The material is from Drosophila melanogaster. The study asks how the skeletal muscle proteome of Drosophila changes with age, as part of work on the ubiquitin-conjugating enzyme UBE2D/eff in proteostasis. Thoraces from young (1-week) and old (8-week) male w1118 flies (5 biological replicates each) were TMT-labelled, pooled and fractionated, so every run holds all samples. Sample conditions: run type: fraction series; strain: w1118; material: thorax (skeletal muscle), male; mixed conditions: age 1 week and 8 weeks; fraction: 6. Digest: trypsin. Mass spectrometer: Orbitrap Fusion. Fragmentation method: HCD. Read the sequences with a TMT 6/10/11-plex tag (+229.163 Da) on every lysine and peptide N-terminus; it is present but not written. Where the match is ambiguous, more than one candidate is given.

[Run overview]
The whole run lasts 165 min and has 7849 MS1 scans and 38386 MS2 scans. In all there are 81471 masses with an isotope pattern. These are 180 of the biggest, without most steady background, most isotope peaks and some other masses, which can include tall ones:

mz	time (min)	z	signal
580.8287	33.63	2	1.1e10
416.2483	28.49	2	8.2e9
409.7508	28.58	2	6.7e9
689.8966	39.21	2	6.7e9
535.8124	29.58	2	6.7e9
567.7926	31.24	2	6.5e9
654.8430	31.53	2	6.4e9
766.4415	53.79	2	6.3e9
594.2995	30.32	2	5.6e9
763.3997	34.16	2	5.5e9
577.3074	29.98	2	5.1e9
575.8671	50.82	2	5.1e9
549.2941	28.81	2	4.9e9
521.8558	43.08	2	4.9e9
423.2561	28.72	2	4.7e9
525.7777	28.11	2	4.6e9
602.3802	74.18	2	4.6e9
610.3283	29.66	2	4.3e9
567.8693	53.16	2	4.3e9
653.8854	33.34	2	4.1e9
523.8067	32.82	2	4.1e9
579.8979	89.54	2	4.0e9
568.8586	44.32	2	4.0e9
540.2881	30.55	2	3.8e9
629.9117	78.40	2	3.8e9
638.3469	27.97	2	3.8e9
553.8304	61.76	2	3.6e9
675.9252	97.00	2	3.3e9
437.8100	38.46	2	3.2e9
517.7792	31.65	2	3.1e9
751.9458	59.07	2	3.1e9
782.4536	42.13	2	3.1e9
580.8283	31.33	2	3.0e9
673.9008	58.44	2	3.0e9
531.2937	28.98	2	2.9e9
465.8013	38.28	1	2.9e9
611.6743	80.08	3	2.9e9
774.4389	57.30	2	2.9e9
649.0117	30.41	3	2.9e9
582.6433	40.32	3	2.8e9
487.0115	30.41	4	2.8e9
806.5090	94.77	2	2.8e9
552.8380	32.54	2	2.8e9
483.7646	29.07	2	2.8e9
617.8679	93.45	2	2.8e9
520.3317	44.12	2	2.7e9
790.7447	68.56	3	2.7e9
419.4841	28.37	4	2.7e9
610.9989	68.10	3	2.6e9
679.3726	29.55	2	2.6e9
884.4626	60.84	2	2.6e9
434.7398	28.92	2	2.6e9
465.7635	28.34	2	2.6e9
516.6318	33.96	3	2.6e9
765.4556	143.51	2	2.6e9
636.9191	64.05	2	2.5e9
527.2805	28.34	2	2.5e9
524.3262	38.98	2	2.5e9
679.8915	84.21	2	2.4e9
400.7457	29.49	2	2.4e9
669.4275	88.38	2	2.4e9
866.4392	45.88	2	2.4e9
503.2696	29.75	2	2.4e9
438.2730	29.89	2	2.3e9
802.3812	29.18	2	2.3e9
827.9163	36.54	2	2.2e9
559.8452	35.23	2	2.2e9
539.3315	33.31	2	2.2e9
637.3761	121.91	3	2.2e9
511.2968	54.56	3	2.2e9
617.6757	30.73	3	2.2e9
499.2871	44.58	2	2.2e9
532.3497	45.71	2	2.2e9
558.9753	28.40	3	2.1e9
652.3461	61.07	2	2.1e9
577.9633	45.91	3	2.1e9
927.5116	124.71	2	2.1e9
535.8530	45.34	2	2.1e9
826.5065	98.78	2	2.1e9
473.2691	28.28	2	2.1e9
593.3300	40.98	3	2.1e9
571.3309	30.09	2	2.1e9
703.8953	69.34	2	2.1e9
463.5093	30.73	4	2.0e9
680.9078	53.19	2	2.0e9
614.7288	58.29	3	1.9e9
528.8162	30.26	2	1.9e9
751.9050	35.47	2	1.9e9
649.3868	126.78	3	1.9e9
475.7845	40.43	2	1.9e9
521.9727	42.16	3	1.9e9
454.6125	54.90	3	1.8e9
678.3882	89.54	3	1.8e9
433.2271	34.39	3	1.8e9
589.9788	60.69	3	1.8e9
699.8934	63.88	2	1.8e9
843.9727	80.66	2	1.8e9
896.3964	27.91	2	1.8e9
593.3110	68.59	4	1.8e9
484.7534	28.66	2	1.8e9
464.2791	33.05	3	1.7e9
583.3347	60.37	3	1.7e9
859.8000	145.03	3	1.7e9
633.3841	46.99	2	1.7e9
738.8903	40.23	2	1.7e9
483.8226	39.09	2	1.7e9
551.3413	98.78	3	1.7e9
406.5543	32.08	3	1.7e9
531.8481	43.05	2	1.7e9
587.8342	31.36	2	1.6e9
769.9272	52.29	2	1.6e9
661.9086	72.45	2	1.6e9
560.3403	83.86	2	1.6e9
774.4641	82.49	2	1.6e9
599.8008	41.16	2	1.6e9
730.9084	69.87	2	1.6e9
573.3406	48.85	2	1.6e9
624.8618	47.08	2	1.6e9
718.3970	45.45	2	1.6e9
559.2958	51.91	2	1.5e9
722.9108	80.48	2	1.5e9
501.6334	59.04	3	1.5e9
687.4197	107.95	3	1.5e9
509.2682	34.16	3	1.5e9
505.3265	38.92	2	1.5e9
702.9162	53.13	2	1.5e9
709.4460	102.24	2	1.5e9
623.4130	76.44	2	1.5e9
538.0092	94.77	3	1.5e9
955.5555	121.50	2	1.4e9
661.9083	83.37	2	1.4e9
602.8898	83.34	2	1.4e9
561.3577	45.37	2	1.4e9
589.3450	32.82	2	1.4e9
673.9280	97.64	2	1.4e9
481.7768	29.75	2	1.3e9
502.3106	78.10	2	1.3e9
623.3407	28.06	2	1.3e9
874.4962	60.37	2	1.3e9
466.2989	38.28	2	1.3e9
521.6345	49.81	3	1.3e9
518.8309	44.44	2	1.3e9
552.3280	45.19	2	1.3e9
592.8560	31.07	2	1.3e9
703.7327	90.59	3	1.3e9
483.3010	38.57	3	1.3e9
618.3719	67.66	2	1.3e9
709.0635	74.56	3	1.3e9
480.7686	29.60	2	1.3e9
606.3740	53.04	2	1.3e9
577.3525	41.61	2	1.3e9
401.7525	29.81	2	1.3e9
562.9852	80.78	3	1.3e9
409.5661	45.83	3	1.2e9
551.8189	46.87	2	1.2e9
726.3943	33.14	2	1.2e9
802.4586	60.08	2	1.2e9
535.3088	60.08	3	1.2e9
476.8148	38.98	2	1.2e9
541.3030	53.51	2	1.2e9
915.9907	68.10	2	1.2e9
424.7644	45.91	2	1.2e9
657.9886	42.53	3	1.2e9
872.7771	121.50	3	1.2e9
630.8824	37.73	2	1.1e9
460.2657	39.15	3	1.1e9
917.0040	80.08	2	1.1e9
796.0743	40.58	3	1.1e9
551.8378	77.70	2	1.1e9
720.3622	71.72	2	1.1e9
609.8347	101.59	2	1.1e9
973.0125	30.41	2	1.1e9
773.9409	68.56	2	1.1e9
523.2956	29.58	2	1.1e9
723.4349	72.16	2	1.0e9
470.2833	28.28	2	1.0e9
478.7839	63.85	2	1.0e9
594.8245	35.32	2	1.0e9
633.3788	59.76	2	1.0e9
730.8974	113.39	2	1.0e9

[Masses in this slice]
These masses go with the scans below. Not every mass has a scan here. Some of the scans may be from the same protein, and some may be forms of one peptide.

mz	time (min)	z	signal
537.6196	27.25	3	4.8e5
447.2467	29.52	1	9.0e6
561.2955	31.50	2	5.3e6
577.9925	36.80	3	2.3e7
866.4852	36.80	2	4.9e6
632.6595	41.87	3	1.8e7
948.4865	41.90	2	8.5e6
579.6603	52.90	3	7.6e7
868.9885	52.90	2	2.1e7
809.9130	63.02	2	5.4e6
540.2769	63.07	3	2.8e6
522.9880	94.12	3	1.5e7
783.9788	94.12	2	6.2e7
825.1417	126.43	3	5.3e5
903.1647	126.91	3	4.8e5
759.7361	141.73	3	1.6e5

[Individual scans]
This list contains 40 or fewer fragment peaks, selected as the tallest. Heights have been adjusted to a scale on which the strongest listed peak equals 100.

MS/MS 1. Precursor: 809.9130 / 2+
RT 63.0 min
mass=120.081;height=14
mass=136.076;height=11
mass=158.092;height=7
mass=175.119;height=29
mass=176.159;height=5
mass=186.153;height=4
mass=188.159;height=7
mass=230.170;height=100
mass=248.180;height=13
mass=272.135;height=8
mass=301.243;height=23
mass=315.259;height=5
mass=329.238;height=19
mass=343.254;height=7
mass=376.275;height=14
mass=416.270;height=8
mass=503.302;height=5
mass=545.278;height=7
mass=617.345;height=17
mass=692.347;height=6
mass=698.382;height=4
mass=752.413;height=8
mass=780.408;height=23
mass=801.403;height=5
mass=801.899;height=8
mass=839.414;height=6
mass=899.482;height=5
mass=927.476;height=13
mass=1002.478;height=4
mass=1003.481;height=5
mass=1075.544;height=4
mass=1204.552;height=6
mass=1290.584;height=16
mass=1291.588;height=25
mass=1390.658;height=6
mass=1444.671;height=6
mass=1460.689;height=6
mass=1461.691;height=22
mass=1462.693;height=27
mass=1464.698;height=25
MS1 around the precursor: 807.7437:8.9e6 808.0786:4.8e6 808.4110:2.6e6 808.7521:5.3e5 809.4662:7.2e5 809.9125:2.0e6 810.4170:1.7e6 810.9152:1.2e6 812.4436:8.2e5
Top hit: VSSNYFFGAGANR (confidence 0.99)
From: RE31380p (CG9380, Q6NP37)
Assignments:
- 120.08: immonium F
- 136.08: immonium Y
- 158.09: y1-17
- 175.12: y1
- 230.17: cleaved tag
- 272.14: y2-17
- 301.24: a1
- 329.24: b1
- 416.27: b2
- 503.30: b3
- 545.28: y6
- 617.35: b4
- 692.35: y7
- 752.41: a5
- 780.41: b5
- 801.40: p-17^2
- 801.90: p-17^2+i
- 839.41: y8
- 899.48: a6
- 927.48: b6
- 1002.48: y9
- 1003.48: y9+i
- 1290.58: y12

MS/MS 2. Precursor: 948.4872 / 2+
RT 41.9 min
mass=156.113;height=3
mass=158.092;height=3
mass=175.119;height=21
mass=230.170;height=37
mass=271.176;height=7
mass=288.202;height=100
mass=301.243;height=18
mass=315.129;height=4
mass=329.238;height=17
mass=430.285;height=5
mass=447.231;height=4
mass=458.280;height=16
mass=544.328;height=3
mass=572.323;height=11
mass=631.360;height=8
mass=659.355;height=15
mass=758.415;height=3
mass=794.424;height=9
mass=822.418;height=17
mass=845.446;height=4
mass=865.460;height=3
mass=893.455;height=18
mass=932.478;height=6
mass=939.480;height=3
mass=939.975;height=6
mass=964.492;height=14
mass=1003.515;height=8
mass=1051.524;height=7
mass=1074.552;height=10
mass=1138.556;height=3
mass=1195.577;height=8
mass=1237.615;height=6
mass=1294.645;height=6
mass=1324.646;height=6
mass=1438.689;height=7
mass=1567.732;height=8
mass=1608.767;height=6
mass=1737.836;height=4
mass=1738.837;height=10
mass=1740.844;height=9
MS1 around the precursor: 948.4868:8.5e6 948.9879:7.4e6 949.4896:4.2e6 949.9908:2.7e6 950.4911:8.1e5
Top hit: VENSYAASSGVQADIR (confidence 0.99)
From: RE31380p (CG9380, Q6NP37)
Assignments:
- 158.09: y1-17
- 175.12: y1
- 230.17: cleaved tag
- 271.18: y2-17
- 288.20: y2
- 301.24: a1
- 315.13: internal QAD
- 329.24: b1
- 430.29: a2
- 458.28: b2
- 544.33: a3
- 572.32: b3
- 631.36: a4
- 659.36: b4
- 758.42: y7
- 794.42: a5
- 822.42: b5
- 845.45: y8
- 865.46: a6
- 893.46: b6
- 932.48: y9
- 939.48: p-18^2
- 939.98: p-17^2
- 964.49: b7
- 1003.52: y10
- 1051.52: b8
- 1074.55: y11
- 1138.56: b9
- 1195.58: b10
- 1237.62: y12
- 1294.65: b11
- 1324.65: y13
- 1438.69: y14
- 1567.73: y15
- 1608.77: b14

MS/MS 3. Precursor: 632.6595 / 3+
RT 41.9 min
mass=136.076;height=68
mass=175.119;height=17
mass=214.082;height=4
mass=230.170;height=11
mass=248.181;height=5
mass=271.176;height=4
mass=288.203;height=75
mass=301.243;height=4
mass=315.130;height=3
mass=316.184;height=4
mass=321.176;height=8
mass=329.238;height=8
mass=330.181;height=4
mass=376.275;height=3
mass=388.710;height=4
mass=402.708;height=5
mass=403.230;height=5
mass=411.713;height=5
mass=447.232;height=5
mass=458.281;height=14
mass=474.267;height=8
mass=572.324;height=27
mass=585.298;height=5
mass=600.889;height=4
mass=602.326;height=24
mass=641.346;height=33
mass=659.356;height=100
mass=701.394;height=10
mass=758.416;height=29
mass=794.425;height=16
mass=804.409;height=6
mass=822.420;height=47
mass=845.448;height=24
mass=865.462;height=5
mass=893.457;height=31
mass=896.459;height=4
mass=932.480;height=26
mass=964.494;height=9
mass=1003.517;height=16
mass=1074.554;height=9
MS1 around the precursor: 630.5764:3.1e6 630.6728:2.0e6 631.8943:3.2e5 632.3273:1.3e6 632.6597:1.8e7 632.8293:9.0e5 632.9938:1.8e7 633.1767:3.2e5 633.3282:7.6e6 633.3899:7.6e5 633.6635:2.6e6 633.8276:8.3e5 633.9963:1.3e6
The same neutral mass as scan 2, at another charge and at about the same time. Recurring here: scan 2's b7, y1, y2, y7, y8, y9, y10 and y11.
Top hit: VENSYAASSGVQADIR (confidence 0.99)
From: RE31380p (CG9380, Q6NP37)
Assignments:
- 136.08: immonium Y
- 175.12: y1
- 230.17: cleaved tag
- 271.18: y2-17
- 288.20: y2
- 301.24: a1
- 315.13: internal QAD
- 329.24: b1
- 403.23: y3
- 458.28: b2
- 474.27: y4
- 572.32: b3
- 585.30: y5-17
- 602.33: y5
- 641.35: b4-18
- 659.36: b4
- 701.39: y6
- 758.42: y7
- 794.43: a5
- 804.41: b5-18
- 822.42: b5
- 845.45: y8
- 865.46: a6
- 893.46: b6
- 932.48: y9
- 964.49: b7
- 1003.52: y10
- 1074.55: y11

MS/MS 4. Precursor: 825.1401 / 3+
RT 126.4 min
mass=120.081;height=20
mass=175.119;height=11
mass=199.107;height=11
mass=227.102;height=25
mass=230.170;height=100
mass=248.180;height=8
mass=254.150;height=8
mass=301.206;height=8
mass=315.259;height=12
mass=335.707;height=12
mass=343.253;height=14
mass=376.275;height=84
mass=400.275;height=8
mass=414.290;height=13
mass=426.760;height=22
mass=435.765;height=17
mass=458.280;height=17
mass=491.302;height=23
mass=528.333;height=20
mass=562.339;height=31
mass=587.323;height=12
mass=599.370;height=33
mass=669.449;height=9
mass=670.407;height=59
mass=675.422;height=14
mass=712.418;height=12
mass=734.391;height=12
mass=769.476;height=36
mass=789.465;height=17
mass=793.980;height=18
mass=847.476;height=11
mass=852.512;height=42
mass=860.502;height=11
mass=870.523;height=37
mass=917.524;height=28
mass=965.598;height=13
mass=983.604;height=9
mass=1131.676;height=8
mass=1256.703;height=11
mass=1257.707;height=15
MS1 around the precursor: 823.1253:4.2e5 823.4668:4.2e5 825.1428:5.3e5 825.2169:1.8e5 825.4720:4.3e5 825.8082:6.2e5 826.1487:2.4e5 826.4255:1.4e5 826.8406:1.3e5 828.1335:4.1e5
Top hit: AVQAAVTIFSPELGANLADK (confidence 0.99)
From: FI02066p (Pk92B-RC, B9EQQ2)
Assignments:
- 120.08: immonium F
- 199.11: internal PE-28
- 227.10: internal PE
- 230.17: cleaved tag
- 301.21: b1
- 376.28: y1
- 400.28: b2
- 491.30: y2
- 528.33: b3
- 562.34: y3
- 599.37: b4
- 670.41: b5
- 675.42: y4
- 769.48: b6
- 789.47: y5
- 852.51: b7-18
- 860.50: y6
- 870.52: b7
- 917.52: y7
- 965.60: b8-18
- 983.60: b8
- 1256.70: y10
- 1257.71: y10+i

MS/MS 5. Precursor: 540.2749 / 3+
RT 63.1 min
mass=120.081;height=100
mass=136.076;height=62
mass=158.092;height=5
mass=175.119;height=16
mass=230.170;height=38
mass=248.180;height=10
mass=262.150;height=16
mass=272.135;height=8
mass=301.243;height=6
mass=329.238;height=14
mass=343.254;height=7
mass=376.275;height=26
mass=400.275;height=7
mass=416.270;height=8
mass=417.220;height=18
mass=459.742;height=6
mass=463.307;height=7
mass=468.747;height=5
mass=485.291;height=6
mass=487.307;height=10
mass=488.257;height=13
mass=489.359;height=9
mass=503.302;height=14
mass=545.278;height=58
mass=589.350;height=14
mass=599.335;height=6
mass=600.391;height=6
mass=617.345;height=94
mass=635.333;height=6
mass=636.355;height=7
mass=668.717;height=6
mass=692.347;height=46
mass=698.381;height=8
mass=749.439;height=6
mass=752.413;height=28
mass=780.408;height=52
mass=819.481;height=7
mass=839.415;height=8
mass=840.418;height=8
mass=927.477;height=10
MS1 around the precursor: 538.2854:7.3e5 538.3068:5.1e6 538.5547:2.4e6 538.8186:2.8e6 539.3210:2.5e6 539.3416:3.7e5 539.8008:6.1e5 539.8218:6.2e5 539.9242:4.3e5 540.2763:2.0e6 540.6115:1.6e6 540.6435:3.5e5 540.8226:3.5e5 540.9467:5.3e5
Same neutral mass as scan 1, in a different charge state and at about the same time. Shared peaks include that scan's b3, b4, b5, b6, y1, y6, y7 and y8.
Top hit: VSSNYFFGAGANR (confidence 0.99)
From: RE31380p (CG9380, Q6NP37)
Assignments:
- 120.08: immonium F
- 136.08: immonium Y
- 158.09: y1-17
- 175.12: y1
- 230.17: cleaved tag
- 272.14: y2-17
- 301.24: a1
- 329.24: b1
- 416.27: b2
- 417.22: y4
- 485.29: b3-18
- 488.26: y5
- 503.30: b3
- 545.28: y6
- 589.35: a4
- 599.34: b4-18
- 617.35: b4
- 692.35: y7
- 752.41: a5
- 780.41: b5
- 839.42: y8
- 840.42: y8+i
- 927.48: b6

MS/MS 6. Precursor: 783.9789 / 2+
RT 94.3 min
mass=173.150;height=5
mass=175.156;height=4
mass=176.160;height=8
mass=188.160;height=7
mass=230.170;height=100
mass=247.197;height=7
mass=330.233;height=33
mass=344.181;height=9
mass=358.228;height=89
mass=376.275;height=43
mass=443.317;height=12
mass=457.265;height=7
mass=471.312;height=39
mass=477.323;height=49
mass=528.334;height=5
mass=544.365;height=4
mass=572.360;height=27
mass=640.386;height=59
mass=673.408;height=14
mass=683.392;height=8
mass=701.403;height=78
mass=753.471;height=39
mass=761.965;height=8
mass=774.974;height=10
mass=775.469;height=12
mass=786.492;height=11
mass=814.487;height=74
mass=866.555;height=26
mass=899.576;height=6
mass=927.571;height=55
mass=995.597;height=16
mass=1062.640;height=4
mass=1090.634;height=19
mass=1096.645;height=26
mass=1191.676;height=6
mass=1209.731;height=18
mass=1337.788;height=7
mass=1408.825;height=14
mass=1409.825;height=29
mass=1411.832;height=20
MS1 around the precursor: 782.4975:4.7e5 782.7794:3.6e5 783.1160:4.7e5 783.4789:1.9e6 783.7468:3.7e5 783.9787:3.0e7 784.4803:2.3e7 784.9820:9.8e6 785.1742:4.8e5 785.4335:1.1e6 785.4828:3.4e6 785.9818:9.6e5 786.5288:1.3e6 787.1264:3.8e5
Top hit: QLTELLYTK (confidence 0.99)
From: Endoribonuclease Arlr (Arlr, Q9VZ49)
Assignments:
- 230.17: cleaved tag
- 330.23: a1
- 344.18: internal LTE
- 358.23: b1
- 376.28: y1
- 443.32: a2
- 457.27: internal LTEL
- 471.31: b2
- 477.32: y2
- 544.37: a3
- 572.36: b3
- 640.39: y3
- 673.41: a4
- 683.39: b4-18
- 701.40: b4
- 753.47: y4
- 774.97: p-18^2
- 775.47: p-17^2
- 786.49: a5
- 814.49: b5
- 866.56: y5
- 899.58: a6
- 927.57: b6
- 995.60: y6
- 1062.64: a7
- 1090.63: b7
- 1096.65: y7
- 1191.68: b8
- 1209.73: y8

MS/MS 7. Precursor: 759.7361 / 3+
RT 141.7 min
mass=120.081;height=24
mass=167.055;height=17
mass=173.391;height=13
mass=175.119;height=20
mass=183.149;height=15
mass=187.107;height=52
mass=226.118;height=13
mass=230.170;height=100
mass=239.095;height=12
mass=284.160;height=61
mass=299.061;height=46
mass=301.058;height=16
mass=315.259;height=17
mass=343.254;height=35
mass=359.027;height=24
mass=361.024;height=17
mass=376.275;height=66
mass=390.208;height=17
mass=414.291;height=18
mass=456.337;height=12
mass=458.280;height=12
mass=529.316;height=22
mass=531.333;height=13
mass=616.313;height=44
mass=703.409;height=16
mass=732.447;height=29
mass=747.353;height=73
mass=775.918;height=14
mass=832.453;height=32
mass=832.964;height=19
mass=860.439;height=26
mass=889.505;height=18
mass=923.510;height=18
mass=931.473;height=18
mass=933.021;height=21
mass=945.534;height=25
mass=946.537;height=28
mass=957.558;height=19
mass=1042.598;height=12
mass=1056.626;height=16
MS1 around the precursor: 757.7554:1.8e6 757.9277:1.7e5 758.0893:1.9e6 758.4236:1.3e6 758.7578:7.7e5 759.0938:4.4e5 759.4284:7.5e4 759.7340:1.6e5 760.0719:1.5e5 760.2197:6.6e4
Top hit: GVDDMIASGSGILESLISQR (confidence 0.90)
From: Probable Golgi SNAP receptor complex member 2 (Membrin, Q9VRL2)
Assignments:
- 175.12: y1
- 230.17: cleaved tag
- 390.21: y3
- 616.31: b4
- 703.41: y6
- 747.35: b5
- 832.45: y7
- 860.44: b6
- 931.47: b7
- 945.53: y8
- 946.54: y8+i

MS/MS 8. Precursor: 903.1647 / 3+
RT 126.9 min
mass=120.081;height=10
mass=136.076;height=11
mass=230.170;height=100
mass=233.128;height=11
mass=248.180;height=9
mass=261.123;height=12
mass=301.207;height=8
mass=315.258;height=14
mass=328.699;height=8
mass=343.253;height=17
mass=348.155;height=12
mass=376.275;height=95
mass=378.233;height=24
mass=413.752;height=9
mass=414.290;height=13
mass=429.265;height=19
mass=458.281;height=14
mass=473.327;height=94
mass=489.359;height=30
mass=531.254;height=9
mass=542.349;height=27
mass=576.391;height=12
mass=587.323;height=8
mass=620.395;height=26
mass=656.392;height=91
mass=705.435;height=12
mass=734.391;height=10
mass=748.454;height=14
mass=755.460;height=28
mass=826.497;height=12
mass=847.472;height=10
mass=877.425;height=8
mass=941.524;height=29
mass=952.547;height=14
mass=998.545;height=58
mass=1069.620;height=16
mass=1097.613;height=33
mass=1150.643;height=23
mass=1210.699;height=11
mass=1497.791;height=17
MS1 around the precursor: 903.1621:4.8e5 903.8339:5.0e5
Top hit: AAGINVADGVIPYSPTGFQFPK (confidence 0.99)
From: RE31380p (CG9380, Q6NP37)
Assignments:
- 120.08: immonium F
- 136.08: immonium Y
- 230.17: cleaved tag
- 233.13: internal PY-28
- 261.12: internal PY
- 301.21: b1
- 348.16: internal PYS
- 376.28: y1
- 429.27: b3
- 473.33: y2
- 531.25: internal PTGFQ
- 542.35: b4
- 620.40: y3
- 656.39: b5
- 748.45: y4
- 755.46: b6
- 826.50: b7
- 941.52: b8
- 952.55: y6
- 998.55: b9
- 1069.62: a10
- 1097.61: b10
- 1150.64: y8
- 1210.70: b11
- 1497.79: y11

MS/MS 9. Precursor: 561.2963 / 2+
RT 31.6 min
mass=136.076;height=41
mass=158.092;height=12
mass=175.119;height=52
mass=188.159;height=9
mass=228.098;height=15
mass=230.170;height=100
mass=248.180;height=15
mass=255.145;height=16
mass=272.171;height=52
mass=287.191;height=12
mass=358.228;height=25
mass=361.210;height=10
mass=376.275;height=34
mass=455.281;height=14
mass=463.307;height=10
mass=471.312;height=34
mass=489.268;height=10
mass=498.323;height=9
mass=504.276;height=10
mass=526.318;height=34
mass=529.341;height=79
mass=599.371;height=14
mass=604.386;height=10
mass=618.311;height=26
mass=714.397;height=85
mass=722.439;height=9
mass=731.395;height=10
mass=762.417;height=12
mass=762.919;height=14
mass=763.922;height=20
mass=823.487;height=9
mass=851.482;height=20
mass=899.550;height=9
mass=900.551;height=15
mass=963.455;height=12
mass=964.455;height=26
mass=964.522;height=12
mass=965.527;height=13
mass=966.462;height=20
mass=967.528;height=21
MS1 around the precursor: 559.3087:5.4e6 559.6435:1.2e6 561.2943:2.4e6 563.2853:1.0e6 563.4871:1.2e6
Top hit: MQEISER (confidence 0.85)
From: Probable Golgi SNAP receptor complex member 2 (Membrin, Q9VRL2)
Assignments:
- 158.09: y1-17
- 175.12: y1
- 230.17: cleaved tag
- 361.21: b1
- 489.27: b2
- 504.28: y4
- 618.31: b3
- 731.40: b4

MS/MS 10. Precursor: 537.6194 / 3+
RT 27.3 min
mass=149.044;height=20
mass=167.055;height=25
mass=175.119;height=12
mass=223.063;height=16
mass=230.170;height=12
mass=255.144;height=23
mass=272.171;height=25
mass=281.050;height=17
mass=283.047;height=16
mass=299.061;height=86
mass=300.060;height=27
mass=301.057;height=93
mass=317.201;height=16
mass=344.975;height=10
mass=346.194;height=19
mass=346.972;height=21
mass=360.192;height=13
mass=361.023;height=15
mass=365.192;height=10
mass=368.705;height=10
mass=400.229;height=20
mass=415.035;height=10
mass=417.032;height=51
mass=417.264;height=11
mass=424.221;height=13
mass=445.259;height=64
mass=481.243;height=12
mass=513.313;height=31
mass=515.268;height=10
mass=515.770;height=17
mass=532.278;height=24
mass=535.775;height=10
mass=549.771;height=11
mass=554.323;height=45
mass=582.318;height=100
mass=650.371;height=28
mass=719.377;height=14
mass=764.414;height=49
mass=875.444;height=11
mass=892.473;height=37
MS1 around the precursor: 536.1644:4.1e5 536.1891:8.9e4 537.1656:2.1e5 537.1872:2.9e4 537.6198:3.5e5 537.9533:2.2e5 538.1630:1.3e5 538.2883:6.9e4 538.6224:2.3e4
Top hit: SQHHQNHIQPR (confidence 0.99)
From: E3 ubiquitin-protein ligase lubel (LUBEL, Q8IPJ3)
Assignments:
- 175.12: y1
- 230.17: cleaved tag
- 255.14: y2-17
- 272.17: y2
- 317.20: b1
- 360.19: b4^2
- 365.19: internal NHI
- 400.23: y3
- 417.26: a2
- 424.22: b5^2
- 445.26: b2
- 481.24: b6^2
- 513.31: y4
- 515.27: y8^2
- 549.77: b7^2
- 554.32: a3
- 582.32: b3
- 650.37: y5
- 719.38: b4
- 764.41: y6
- 875.44: y7-17
- 892.47: y7

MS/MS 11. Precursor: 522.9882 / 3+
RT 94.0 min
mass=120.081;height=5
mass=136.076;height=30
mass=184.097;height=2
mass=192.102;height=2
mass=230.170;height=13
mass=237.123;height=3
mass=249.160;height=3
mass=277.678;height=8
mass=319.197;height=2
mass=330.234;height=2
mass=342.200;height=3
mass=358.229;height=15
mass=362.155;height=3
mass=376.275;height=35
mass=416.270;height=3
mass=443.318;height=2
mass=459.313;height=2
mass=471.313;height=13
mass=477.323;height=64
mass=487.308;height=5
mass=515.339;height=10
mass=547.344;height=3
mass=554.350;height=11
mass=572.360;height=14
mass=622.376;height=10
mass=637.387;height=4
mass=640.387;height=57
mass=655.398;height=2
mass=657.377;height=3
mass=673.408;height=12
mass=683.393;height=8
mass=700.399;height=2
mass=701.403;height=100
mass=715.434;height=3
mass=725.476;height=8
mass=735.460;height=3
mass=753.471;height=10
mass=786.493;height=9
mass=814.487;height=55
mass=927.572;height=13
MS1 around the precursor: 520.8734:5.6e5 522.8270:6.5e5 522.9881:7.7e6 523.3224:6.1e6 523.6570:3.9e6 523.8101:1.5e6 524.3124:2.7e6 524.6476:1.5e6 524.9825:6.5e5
The same neutral mass as scan 6, at another charge and at about the same time. The peaks in common include scan 6's b3, b4, b5, b6, y1, y2, y3 and y4.
Top hit: QLTELLYTK (confidence 0.99)
From: Endoribonuclease Arlr (Arlr, Q9VZ49)
Assignments:
- 136.08: immonium Y
- 230.17: cleaved tag
- 330.23: a1
- 358.23: b1
- 376.28: y1
- 443.32: a2
- 459.31: y2-18
- 471.31: b2
- 477.32: y2
- 554.35: b3-18
- 572.36: b3
- 622.38: y3-18
- 640.39: y3
- 673.41: a4
- 683.39: b4-18
- 701.40: b4
- 735.46: y4-18
- 753.47: y4
- 786.49: a5
- 814.49: b5
- 927.57: b6

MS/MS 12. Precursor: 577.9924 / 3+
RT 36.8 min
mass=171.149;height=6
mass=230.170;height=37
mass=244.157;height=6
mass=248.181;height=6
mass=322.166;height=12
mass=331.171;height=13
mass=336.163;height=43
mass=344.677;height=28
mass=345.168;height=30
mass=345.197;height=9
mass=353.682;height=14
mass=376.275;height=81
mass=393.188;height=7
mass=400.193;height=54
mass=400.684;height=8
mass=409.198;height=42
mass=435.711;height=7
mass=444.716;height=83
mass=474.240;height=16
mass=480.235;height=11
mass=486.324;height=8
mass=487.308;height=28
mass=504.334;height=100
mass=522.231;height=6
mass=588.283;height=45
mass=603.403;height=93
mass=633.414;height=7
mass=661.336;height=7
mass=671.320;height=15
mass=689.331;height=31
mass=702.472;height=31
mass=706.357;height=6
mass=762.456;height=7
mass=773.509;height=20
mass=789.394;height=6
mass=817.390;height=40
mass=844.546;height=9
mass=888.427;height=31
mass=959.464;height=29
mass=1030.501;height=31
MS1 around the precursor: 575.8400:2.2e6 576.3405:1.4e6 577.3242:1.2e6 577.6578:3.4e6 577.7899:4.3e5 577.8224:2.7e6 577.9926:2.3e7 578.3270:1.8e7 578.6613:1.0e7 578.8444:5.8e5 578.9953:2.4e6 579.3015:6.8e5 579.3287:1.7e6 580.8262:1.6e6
Top hit: DENTQAAAVVQK (confidence 0.99)
From: E3 ubiquitin-protein ligase lubel (LUBEL, Q8IPJ3)
Assignments:
- 230.17: cleaved tag
- 244.16: y2-17^2
- 345.20: b1
- 376.28: y1
- 474.24: b2
- 486.32: y2-18
- 487.31: y2-17
- 504.33: y2
- 588.28: b3
- 603.40: y3
- 661.34: a4
- 671.32: b4-18
- 689.33: b4
- 702.47: y4
- 773.51: y5
- 789.39: a5
- 817.39: b5
- 844.55: y6
- 888.43: b6
- 959.46: b7
- 1030.50: b8

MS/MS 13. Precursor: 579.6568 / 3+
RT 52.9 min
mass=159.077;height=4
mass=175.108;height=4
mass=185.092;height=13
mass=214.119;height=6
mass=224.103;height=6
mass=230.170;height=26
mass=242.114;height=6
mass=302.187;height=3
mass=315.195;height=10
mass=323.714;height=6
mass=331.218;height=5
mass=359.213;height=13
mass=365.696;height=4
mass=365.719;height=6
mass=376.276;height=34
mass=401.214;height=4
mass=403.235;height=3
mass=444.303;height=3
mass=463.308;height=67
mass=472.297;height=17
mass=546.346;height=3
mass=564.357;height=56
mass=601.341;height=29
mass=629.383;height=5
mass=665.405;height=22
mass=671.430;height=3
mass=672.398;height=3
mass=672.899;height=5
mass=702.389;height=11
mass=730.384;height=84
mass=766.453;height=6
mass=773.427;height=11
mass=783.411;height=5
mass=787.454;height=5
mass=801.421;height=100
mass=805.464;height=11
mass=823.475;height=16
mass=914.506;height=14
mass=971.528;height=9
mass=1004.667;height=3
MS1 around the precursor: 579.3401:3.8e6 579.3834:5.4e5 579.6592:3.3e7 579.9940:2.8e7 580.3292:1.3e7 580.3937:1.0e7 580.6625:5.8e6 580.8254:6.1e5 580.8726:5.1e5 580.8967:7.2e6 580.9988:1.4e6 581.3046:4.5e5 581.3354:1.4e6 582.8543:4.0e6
Top hit: EIEEAIGTTTSK (confidence 0.90)
From: GH05102p (CT10168, Q9VR44)
Assignments:
- 159.08: internal GT
- 230.17: cleaved tag
- 331.22: a1
- 359.21: b1
- 376.28: y1
- 403.24: y6-18^2
- 444.30: a2
- 463.31: y2
- 472.30: b2
- 546.35: y3-18
- 564.36: y3
- 601.34: b3
- 665.41: y4
- 702.39: a4
- 730.38: b4
- 766.45: y5
- 773.43: a5
- 783.41: b5-18
- 801.42: b5
- 805.46: y6-18
- 823.48: y6
- 914.51: b6
- 971.53: b7

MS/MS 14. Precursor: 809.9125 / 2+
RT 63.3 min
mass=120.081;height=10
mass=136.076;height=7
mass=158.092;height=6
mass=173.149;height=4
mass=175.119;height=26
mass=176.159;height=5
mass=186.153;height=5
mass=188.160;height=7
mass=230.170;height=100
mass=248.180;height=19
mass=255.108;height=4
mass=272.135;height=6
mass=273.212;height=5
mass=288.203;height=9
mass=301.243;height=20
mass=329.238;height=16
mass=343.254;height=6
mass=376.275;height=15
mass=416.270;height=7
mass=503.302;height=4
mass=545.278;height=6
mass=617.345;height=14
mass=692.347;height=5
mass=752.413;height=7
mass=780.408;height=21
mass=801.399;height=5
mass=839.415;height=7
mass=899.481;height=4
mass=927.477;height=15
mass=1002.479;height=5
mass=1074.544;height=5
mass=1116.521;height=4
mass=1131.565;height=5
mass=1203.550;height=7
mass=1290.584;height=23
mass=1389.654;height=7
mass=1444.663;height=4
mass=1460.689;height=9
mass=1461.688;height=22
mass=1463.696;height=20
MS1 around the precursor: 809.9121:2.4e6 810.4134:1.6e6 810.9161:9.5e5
The same precursor as scan 1 and at about the same time. The peaks in common include that scan's b5, b6, y1, y6, y7, y8, y9 and y12.
Top hit: VSSNYFFGAGANR (confidence 0.99)
From: RE31380p (CG9380, Q6NP37)
Assignments:
- 120.08: immonium F
- 136.08: immonium Y
- 158.09: y1-17
- 175.12: y1
- 230.17: cleaved tag
- 272.14: y2-17
- 301.24: a1
- 329.24: b1
- 416.27: b2
- 503.30: b3
- 545.28: y6
- 617.35: b4
- 692.35: y7
- 752.41: a5
- 780.41: b5
- 801.40: p-17^2
- 839.42: y8
- 899.48: a6
- 927.48: b6
- 1002.48: y9
- 1074.54: b7
- 1116.52: y10
- 1131.57: b8
- 1203.55: y11
- 1290.58: y12

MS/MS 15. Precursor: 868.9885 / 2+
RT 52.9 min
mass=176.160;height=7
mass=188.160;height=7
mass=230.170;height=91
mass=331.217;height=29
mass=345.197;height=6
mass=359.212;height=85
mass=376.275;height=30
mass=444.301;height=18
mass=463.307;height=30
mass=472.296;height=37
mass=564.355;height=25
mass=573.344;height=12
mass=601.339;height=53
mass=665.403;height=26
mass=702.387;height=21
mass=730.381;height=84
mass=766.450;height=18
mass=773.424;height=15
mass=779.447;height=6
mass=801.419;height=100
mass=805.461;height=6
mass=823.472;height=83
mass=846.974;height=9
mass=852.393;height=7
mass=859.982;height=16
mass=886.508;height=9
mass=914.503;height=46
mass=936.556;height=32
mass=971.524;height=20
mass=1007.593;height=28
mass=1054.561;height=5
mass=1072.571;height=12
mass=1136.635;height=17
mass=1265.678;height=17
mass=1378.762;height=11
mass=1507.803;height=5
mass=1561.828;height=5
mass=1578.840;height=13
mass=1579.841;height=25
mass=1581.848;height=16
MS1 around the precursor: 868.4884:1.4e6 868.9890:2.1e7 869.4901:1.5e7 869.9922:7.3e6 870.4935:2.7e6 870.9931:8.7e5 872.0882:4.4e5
The same neutral mass as scan 13, in a different charge state and at about the same time. Shared peaks include that scan's b6, b7, y1, y2, y3, y4, y5 and y6.
Top hit: EIEEAIGTTTSK (confidence 0.99)
From: GH05102p (CT10168, Q9VR44)
Assignments:
- 230.17: cleaved tag
- 331.22: a1
- 359.21: b1
- 376.28: y1
- 444.30: a2
- 463.31: y2
- 472.30: b2
- 564.36: y3
- 573.34: a3
- 601.34: b3
- 665.40: y4
- 702.39: a4
- 730.38: b4
- 766.45: y5
- 773.42: a5
- 801.42: b5
- 805.46: y6-18
- 823.47: y6
- 859.98: p-18^2
- 886.51: a6
- 914.50: b6
- 936.56: y7
- 971.52: b7
- 1007.59: y8
- 1054.56: b8-18
- 1072.57: b8
- 1136.64: y9
- 1265.68: y10
- 1378.76: y11

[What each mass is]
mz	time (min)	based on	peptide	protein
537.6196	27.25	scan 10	SQHHQNHIQPR	LUBEL
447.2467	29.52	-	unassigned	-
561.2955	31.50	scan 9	MQEISER	Membrin
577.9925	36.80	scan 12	DENTQAAAVVQK	LUBEL
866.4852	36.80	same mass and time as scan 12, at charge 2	DENTQAAAVVQK	LUBEL
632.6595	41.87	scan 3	VENSYAASSGVQADIR	RE31380p (Q6NP37)
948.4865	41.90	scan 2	VENSYAASSGVQADIR	RE31380p (Q6NP37)
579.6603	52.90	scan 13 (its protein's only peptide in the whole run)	EIEEAIGTTTSK	GH05102p (Q9VR44) (rests on one peptide)
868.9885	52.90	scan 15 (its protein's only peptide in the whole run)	EIEEAIGTTTSK	GH05102p (Q9VR44) (rests on one peptide)
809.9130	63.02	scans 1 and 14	VSSNYFFGAGANR	RE31380p (Q6NP37)
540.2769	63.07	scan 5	VSSNYFFGAGANR	RE31380p (Q6NP37)
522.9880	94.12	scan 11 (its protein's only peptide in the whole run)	QLTELLYTK	Arlr (rests on one peptide)
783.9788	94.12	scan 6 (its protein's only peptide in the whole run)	QLTELLYTK	Arlr (rests on one peptide)
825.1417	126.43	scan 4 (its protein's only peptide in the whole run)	AVQAAVTIFSPELGANLADK	Pk92B-RC (rests on one peptide)
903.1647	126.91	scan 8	AAGINVADGVIPYSPTGFQFPK	RE31380p (Q6NP37)
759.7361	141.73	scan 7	GVDDMIASGSGILESLISQR	Membrin

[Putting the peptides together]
- Scans 1, 2, 3, 5, 8 and 14: 3 peptides of RE31380p (CG9380, Q6NP37). These scans cover residues 95-110, 128-149 and 731-743 of its 870 residues.
- Scans 7 and 9: 2 peptides of Probable Golgi SNAP receptor complex member 2 (Membrin, Q9VRL2). These scans cover residues 95-101 and 139-158 of its 216 residues.
- Scans 10 and 12: 2 peptides of E3 ubiquitin-protein ligase lubel (LUBEL, Q8IPJ3). These scans cover residues 547-557 and 668-679 of its 2892 residues.